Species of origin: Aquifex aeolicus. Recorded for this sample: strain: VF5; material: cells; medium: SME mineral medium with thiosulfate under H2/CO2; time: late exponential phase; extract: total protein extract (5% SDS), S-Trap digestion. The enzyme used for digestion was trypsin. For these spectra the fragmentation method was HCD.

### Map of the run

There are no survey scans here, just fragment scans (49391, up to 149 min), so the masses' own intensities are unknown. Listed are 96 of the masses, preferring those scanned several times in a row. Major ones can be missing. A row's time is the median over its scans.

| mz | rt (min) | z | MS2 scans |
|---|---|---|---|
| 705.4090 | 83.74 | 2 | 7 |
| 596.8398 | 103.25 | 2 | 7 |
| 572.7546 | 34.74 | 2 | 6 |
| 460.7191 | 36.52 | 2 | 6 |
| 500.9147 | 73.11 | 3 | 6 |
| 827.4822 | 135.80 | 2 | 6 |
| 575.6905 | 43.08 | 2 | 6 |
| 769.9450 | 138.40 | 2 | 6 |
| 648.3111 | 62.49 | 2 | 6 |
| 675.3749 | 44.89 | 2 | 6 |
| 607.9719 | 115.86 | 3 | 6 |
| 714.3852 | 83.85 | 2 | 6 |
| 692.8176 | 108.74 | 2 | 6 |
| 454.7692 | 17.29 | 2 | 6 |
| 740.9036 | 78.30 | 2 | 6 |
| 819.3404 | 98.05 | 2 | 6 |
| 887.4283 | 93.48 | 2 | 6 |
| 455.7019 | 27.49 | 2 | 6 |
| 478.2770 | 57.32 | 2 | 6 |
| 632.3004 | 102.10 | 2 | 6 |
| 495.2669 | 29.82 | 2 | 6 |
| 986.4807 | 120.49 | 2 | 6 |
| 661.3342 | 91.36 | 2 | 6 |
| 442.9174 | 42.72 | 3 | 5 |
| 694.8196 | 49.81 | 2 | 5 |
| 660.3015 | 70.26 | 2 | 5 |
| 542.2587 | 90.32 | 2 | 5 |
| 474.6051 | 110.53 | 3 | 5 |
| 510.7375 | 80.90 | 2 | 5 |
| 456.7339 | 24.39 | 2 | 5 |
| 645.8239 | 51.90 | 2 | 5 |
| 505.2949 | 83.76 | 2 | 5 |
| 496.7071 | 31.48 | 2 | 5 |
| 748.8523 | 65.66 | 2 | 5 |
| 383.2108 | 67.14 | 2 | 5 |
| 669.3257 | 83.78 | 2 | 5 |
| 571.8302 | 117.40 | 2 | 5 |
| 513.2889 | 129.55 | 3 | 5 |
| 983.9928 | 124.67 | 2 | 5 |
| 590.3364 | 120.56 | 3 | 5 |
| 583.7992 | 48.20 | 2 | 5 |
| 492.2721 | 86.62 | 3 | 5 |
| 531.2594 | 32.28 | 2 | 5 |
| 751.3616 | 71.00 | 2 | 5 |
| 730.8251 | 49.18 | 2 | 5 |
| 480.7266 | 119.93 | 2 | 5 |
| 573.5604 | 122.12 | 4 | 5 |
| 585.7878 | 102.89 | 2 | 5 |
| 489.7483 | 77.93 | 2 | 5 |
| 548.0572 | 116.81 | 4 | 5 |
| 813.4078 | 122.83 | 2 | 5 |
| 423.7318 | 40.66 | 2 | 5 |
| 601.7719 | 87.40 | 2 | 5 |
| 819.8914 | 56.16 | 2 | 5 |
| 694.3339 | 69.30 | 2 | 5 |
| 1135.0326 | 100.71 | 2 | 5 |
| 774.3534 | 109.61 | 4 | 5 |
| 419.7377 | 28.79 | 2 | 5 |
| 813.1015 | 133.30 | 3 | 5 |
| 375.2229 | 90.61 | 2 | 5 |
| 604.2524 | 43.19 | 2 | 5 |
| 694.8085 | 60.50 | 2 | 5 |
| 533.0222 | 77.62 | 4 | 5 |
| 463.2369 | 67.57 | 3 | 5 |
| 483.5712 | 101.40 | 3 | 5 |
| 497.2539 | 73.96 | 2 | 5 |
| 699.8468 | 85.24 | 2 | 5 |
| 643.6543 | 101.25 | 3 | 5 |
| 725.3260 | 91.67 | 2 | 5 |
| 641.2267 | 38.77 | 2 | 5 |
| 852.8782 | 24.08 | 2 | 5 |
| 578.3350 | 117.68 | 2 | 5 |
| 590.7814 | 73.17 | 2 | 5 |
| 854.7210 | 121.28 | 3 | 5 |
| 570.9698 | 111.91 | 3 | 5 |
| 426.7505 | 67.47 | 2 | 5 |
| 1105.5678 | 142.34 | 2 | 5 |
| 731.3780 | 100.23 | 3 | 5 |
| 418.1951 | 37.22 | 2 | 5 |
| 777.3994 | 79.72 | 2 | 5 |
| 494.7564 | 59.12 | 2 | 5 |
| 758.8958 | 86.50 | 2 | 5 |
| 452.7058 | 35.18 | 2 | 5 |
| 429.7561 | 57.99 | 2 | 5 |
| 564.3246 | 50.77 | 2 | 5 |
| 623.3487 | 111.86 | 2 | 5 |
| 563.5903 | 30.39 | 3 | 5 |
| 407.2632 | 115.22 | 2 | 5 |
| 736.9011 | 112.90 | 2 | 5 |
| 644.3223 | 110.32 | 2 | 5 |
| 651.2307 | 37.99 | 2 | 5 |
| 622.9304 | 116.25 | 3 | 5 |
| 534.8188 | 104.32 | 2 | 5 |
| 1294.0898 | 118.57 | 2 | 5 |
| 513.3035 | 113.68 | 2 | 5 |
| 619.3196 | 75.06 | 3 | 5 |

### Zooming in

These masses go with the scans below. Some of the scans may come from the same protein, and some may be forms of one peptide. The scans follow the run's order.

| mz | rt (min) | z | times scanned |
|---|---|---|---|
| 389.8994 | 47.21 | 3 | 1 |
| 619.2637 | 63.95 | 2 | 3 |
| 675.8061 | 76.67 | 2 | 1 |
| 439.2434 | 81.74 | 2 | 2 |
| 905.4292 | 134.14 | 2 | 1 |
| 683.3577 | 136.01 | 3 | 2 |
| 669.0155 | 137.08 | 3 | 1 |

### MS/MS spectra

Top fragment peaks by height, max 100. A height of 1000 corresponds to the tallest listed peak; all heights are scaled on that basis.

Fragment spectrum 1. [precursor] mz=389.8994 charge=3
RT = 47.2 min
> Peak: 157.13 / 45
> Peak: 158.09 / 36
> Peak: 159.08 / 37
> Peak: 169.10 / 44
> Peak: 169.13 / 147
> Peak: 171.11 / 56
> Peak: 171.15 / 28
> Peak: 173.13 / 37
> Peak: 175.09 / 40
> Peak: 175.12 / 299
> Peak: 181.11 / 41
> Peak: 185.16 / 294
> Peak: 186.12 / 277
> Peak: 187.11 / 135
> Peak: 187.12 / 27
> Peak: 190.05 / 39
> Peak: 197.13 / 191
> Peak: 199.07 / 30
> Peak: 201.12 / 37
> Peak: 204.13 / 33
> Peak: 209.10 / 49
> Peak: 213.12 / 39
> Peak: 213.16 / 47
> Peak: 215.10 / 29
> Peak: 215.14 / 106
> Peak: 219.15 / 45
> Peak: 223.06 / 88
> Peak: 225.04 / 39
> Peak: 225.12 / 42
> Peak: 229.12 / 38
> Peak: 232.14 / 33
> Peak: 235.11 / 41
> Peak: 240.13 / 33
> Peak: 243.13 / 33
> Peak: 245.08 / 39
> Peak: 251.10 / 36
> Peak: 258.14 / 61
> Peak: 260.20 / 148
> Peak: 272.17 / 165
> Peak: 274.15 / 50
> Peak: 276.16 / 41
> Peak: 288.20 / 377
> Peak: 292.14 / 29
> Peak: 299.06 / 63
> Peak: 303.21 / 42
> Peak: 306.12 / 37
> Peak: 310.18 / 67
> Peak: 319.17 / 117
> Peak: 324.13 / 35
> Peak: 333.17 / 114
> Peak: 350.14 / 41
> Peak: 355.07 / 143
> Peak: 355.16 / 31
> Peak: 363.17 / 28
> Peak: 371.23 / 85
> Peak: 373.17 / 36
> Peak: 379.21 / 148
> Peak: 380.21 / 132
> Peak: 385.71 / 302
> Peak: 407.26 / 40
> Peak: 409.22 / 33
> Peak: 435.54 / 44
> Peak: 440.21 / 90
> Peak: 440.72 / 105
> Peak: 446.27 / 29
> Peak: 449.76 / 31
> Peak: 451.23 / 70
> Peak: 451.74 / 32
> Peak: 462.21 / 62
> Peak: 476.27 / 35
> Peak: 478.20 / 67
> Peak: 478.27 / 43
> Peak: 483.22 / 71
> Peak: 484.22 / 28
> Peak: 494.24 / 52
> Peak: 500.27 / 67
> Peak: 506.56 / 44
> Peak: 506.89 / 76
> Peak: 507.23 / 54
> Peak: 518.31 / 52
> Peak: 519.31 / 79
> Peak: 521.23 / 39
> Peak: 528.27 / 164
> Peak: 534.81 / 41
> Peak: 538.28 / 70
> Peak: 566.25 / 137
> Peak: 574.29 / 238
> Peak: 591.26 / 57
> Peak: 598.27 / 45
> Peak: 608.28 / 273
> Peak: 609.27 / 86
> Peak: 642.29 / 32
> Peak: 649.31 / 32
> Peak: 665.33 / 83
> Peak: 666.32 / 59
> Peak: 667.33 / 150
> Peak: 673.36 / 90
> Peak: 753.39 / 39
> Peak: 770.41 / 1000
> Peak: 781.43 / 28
What each peak is: 770.41 y7, 288.20 y2, 385.71 y7(2+), 175.12 y1, 185.16 a2, 574.29 y5, 673.36 y6, 483.22 internal PVGND, 213.16 b2, 478.27 y9(2+), 534.81 y10(2+), 753.39 y7-NH3, 158.09 y1-NH3, 449.76 y8(2+)
Assignment: VLGKPVGNDLR, probability 99%

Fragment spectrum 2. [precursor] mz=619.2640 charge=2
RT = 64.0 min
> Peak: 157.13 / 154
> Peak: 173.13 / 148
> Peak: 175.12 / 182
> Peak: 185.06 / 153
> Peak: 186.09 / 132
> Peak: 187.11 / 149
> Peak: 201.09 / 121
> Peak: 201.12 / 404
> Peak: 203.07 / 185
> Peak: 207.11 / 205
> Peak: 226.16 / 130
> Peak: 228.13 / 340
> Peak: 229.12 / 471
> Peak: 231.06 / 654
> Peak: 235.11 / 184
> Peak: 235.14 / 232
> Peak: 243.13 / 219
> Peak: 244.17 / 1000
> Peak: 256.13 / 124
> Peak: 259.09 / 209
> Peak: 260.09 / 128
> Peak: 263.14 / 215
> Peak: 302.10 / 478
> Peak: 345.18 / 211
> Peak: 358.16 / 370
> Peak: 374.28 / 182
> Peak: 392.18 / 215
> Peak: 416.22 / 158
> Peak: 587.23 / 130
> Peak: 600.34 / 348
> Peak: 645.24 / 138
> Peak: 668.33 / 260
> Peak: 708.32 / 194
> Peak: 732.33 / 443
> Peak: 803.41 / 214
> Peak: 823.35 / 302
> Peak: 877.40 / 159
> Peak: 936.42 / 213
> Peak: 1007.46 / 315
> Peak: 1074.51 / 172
What each peak is: 244.17 y2, 231.06 b2, 302.10 b3, 1007.46 y9, 823.35 y7, 392.18 internal LDY, 936.42 y8, 708.32 y6, 203.07 a2, 416.22 y4, 226.16 y2-H2O
Assignment: DDALDYEGDPK, probability 99%

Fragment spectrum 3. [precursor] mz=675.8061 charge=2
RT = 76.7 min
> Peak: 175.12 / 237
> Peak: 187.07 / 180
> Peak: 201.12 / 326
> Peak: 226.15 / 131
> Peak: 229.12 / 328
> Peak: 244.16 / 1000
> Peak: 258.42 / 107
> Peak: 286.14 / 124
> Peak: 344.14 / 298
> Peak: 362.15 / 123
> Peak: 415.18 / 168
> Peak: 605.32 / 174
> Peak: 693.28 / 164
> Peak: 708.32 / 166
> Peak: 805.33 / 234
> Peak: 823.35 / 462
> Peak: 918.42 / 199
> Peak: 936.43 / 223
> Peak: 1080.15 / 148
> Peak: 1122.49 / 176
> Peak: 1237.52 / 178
Against scan 2, this peptide measures about 113.08 Da heavier. Shared peaks include scan 2's y2, y6, y7 and y8. Shifted by that mass: scan 2's b2 to 344.14 (b3 here), b3 to 415.18 (b4 here).
What each peak is: 244.16 y2, 823.35 y7, 229.12 b2, 201.12 a2, 344.14 b3, 805.33 y7-H2O, 936.43 y8, 918.42 y8-H2O, 187.07 internal DA, 1237.52 y11, 1122.49 y10, 415.18 b4, 708.32 y6, 226.15 y2-H2O
Assignment: IDDALDYEGDPK, probability 99%

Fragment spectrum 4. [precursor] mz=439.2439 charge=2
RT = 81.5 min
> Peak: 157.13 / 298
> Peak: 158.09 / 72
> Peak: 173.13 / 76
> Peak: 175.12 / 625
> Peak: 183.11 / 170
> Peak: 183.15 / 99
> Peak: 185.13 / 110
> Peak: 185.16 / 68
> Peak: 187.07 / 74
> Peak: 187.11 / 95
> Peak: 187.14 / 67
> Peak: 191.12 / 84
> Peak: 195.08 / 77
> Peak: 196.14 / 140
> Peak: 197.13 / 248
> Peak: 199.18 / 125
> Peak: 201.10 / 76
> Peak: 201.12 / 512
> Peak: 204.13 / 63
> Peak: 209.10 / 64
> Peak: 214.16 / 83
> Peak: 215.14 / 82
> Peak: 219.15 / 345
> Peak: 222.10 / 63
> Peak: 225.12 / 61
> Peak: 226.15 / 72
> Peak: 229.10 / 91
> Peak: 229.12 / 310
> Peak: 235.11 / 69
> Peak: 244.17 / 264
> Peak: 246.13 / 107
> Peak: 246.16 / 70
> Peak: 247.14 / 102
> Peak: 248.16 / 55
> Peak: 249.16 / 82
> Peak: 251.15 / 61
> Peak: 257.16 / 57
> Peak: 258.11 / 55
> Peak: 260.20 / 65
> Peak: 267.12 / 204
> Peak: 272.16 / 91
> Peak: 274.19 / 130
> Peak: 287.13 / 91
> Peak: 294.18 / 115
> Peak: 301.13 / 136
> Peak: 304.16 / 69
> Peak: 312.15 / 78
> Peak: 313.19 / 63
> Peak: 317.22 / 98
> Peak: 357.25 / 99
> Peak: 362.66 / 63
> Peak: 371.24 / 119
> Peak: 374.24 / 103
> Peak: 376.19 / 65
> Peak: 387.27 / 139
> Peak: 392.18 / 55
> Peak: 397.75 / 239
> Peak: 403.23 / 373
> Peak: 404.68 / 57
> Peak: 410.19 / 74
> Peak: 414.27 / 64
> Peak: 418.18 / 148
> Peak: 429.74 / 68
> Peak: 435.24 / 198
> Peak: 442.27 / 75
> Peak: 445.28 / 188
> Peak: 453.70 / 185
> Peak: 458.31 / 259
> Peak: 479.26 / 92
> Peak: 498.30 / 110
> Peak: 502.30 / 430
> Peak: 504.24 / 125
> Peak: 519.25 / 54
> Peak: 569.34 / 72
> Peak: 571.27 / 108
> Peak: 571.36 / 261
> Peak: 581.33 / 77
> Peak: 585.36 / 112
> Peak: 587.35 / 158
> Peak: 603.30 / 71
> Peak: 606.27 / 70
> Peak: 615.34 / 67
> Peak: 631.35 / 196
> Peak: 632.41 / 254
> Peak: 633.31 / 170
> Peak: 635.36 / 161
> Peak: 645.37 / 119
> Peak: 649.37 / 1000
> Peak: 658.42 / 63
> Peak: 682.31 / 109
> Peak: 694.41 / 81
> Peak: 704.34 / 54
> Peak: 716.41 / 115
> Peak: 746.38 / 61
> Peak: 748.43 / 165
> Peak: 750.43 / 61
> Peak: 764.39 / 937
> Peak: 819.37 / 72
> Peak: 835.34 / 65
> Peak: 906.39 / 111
What each peak is: 649.37 y5, 764.39 y6, 175.12 y1, 201.12 a2, 502.30 y4, 403.23 y3, 229.12 b2, 287.13 y2-NH3, 158.09 y1-NH3, 304.16 y2, 376.19 b3, 746.38 y6-H2O
Assignment: IDFVVER, probability 99%

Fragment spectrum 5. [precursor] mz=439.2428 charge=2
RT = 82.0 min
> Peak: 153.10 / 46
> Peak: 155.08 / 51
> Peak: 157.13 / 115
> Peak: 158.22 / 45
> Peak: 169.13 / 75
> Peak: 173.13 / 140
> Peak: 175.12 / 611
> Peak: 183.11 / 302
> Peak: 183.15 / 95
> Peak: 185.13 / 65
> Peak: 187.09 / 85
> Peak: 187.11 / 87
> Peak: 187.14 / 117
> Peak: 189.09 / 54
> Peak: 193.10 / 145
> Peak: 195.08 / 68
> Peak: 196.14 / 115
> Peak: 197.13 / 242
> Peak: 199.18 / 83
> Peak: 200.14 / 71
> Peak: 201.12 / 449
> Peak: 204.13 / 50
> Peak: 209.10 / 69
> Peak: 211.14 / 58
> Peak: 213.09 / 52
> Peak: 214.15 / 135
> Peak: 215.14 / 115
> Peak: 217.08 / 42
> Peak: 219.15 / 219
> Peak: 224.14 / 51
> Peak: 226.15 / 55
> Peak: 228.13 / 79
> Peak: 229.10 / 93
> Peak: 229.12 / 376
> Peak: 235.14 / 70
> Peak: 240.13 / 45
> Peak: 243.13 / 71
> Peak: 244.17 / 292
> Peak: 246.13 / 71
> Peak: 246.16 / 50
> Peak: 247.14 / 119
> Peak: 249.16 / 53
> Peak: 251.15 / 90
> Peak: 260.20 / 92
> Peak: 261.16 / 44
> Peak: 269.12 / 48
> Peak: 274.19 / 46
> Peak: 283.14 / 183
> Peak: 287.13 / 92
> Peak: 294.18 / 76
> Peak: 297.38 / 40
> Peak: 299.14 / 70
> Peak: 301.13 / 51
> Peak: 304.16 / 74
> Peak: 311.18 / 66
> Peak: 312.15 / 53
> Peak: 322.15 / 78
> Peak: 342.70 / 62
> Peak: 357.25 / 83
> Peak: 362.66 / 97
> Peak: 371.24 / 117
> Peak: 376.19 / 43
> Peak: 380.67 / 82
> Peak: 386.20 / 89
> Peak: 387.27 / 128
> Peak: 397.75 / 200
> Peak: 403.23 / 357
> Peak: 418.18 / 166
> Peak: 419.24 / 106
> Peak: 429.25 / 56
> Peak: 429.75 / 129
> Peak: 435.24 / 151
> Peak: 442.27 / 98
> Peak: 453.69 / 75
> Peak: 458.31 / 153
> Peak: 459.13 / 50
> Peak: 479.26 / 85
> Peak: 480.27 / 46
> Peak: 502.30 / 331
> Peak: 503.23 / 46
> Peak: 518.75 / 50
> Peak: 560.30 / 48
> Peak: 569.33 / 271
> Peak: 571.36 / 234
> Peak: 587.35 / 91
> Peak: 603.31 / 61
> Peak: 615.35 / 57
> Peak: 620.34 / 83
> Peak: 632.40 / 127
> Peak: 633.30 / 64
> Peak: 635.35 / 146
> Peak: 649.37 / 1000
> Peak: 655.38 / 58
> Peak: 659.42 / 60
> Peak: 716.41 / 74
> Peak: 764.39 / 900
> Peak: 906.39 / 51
The same precursor as scan 4 and at about the same time. The peaks in common include that scan's b2, b3, y1, y2, y3, y4, y5 and y6.
What each peak is: 649.37 y5, 764.39 y6, 175.12 y1, 201.12 a2, 229.12 b2, 403.23 y3, 502.30 y4, 287.13 y2-NH3, 386.20 y3-NH3, 304.16 y2, 376.19 b3
Assignment: IDFVVER, probability 99%

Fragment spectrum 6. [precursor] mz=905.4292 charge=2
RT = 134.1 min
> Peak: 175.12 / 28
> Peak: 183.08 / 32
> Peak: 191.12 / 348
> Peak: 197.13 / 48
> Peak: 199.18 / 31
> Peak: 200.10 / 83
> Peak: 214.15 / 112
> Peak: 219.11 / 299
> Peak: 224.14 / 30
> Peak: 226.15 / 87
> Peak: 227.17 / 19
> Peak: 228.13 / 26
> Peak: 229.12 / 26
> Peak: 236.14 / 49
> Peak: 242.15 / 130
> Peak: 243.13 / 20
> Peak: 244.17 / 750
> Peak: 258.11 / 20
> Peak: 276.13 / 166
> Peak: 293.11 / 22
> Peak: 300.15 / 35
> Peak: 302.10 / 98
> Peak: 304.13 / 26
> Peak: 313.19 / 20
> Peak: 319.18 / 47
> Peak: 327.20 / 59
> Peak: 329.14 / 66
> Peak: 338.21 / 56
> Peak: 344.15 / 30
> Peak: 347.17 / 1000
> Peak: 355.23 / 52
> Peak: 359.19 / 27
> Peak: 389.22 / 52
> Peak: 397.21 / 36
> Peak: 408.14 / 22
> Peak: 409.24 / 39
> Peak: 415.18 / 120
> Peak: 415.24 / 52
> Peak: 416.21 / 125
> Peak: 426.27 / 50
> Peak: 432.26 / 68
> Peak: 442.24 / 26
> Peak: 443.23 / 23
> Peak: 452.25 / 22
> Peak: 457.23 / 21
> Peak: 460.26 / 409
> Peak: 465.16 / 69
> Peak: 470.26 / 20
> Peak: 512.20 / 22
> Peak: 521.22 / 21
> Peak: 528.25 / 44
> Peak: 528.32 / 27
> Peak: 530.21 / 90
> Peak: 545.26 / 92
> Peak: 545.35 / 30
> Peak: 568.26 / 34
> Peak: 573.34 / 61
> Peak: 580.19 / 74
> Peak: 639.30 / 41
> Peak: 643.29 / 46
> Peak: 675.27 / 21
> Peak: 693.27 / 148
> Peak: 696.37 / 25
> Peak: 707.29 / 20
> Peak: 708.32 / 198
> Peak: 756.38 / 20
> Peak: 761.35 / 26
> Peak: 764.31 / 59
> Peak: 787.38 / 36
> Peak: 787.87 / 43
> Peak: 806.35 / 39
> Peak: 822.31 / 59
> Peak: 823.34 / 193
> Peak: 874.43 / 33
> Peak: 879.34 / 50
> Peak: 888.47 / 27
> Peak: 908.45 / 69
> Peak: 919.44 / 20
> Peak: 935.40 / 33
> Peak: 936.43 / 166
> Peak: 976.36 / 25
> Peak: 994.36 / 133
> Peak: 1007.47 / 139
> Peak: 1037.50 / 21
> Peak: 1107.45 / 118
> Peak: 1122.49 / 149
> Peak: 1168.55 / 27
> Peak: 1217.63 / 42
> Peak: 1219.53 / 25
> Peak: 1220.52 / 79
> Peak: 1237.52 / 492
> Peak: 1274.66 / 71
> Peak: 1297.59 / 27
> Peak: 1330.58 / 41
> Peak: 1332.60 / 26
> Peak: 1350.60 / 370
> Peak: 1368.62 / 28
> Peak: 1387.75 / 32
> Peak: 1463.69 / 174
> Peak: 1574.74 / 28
Relative to scan 3, this peptide measures about 459.25 Da heavier. Recurring here: scan 3's y2, y6, y7, y8, y10 and y11. Shifted by that mass: scan 3's b4 to 874.43 (b8 here).
What each peak is: 347.17 b3, 244.17 y2, 1237.52 y11, 460.26 b4, 1350.60 y12, 191.12 a2, 219.11 b2, 708.32 y6, 823.34 y7, 1463.69 y13, 276.13 internal FQ, 936.43 y8, 1122.49 y10, 1007.47 y9, 242.15 internal QL, 416.21 y4, 415.18 internal IDDA, 214.15 internal QL-CO, 302.10 internal DDA, 545.26 y5, 226.15 y2-H2O, 465.16 internal DYEG, 432.26 a4, 573.34 b5, 355.23 internal QLI, 389.22 internal FQL, 319.18 a3, 787.87 y14-H2O(2+) isotope, 787.38 y14-H2O(2+), 300.15 internal DAL, 874.43 b8, 199.18 internal LI-CO, 344.15 internal IDD, 545.35 a5, 359.19 y3, 1332.60 y12-H2O, 229.12 internal ID, 443.23 b4-NH3, 408.14 internal DYE, 293.11 internal YE, 521.22 internal LDYE, 457.23 internal LIDD, 470.26 internal QLID, 227.17 internal LI
Assignment: AFQLIDDALDYEGDPK, probability 99%

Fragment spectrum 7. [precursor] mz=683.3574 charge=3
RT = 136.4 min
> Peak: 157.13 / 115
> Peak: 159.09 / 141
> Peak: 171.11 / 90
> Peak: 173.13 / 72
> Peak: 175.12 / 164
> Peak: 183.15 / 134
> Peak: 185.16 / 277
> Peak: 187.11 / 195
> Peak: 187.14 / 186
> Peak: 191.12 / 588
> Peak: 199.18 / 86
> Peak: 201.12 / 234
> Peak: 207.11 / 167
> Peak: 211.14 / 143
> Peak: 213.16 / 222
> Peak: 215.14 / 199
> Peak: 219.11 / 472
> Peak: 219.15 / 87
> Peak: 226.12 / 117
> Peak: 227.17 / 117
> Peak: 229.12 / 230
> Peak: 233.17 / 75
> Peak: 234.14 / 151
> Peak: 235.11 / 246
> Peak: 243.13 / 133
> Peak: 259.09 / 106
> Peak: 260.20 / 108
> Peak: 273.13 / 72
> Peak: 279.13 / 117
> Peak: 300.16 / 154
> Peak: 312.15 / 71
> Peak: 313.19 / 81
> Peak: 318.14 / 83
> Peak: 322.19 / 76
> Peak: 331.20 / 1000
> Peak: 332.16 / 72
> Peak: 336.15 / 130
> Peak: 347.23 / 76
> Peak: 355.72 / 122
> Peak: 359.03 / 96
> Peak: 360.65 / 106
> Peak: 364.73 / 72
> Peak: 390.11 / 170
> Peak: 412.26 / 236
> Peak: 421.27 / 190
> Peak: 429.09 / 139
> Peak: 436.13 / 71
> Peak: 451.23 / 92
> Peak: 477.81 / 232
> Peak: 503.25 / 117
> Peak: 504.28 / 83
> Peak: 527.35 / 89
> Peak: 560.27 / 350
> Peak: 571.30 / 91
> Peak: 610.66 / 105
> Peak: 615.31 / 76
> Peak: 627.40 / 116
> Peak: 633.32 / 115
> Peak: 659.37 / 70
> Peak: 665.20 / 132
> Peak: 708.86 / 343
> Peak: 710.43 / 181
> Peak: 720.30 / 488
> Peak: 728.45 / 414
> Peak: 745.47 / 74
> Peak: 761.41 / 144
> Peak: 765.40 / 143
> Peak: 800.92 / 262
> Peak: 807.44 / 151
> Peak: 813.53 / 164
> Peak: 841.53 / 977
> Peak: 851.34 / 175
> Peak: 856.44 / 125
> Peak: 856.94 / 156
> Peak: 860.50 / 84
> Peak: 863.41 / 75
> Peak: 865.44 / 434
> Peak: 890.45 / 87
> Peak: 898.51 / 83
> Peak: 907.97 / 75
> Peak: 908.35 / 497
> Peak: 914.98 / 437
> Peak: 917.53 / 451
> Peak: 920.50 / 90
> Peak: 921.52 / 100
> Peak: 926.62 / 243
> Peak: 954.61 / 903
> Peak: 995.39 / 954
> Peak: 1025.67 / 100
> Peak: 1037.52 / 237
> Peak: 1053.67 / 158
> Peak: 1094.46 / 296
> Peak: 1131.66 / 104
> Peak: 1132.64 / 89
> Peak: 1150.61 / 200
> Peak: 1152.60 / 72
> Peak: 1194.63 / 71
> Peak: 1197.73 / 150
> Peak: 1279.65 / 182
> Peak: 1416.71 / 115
What each peak is: 331.20 y3, 841.53 b7, 995.39 y10, 954.61 b8, 908.35 y9, 720.30 y7, 728.45 b6, 560.27 y6, 1094.46 y11, 185.16 internal LV-CO, 926.62 a8, 412.26 b7-H2O(2+), 477.81 b8(2+), 213.16 internal LV, 215.14 internal TL, 187.11 internal VS, 421.27 b7(2+), 187.14 internal TL-CO, 710.43 b6-H2O, 851.34 y8, 390.11 internal C[Carbamidomethyl]GGD, 813.53 a7, 175.12 b3-H2O(2+), 1053.67 b9, 234.14 y2, 1197.73 b11, 211.14 internal PL, 183.15 internal PL-CO, 355.72 b6-H2O(2+), 503.25 y5, 227.17 internal LL, 627.40 b5, 360.65 y7(2+), 527.35 b9(2+), 199.18 internal LL-CO, 313.19 y3-H2O, 907.97 b17(2+), 364.73 b6(2+), 436.13 internal SGMC[Carbamidomethyl]
Assignment: LRPLFTLLVSGMC[Carbamidomethyl]GGDPSK, probability 99%

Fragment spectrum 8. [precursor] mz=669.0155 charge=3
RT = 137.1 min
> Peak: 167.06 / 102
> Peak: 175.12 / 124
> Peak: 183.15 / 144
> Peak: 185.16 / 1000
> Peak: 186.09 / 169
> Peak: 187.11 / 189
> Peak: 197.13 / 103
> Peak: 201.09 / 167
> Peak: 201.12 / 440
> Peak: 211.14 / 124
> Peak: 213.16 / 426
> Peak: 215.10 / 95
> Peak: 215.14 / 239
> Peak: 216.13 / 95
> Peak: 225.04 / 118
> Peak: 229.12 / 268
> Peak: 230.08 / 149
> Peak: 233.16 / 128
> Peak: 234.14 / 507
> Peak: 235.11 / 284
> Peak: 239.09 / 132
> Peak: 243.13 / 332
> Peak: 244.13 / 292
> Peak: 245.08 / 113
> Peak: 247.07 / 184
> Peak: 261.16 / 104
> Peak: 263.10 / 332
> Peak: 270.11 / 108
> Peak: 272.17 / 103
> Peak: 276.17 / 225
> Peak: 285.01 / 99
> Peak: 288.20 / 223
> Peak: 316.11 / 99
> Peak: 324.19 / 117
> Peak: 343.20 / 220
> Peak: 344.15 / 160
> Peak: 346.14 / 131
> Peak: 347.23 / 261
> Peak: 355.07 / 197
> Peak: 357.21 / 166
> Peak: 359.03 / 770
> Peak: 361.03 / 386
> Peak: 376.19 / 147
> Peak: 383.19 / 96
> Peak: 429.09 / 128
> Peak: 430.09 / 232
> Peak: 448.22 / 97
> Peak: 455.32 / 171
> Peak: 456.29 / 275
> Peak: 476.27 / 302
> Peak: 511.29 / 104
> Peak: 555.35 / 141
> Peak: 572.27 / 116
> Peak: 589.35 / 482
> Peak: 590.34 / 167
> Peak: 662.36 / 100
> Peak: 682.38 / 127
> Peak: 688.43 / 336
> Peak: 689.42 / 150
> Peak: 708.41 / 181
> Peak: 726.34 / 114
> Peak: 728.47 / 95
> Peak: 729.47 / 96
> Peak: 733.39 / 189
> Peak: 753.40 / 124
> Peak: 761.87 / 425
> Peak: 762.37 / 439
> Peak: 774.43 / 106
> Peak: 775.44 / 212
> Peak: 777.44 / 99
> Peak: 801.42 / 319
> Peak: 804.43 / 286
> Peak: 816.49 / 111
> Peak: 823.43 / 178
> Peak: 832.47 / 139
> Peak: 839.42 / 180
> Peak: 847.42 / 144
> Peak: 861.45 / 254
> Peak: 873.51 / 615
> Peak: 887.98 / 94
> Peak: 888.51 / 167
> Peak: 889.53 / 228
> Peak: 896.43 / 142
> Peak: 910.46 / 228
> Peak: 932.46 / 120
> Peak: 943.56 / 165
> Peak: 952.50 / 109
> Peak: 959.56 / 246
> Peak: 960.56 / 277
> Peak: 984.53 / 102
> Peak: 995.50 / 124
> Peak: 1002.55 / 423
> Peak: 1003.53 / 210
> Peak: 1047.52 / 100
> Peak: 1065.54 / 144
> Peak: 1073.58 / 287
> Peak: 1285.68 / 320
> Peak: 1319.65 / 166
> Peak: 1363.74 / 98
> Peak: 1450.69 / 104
What each peak is: 185.16 a2, 873.51 y8, 234.14 y2, 589.35 y5, 213.16 b2, 1002.55 y9, 688.43 y6, 801.42 b8, 476.27 y4, 244.13 internal VSG, 1073.58 y10, 456.29 b5, 347.23 y3, 343.20 internal VSGV, 357.21 b4, 1319.65 y12, 555.35 b6, 346.14 internal VMD, 932.46 b9, 816.49 y7, 1450.69 y13, 984.53 y9-H2O, 216.13 y2-H2O
Assignment: LVSGVVMDMAEGQVLEISK, probability 99%

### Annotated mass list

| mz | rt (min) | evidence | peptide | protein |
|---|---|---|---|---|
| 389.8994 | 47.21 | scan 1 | VLGKPVGNDLR | ispB |
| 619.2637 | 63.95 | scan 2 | DDALDYEGDPK | ispB |
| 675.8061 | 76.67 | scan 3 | IDDALDYEGDPK | ispB |
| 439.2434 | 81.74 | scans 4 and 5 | IDFVVER | ispB |
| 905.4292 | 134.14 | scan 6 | AFQLIDDALDYEGDPK | ispB |
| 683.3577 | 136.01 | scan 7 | LRPLFTLLVSGMC[Carbamidomethyl]GGDPSK | ispB |
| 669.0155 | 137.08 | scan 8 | LVSGVVMDMAEGQVLEISK | ispB |

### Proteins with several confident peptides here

- Scans 1, 2, 3, 4, 5, 6, 7 and 8: 7 peptides of Octoprenyl-diphosphate synthase (ispB, O67044). These scans cover residues 37-55, 124-142, 193-219 and 296-302 of its 304 residues.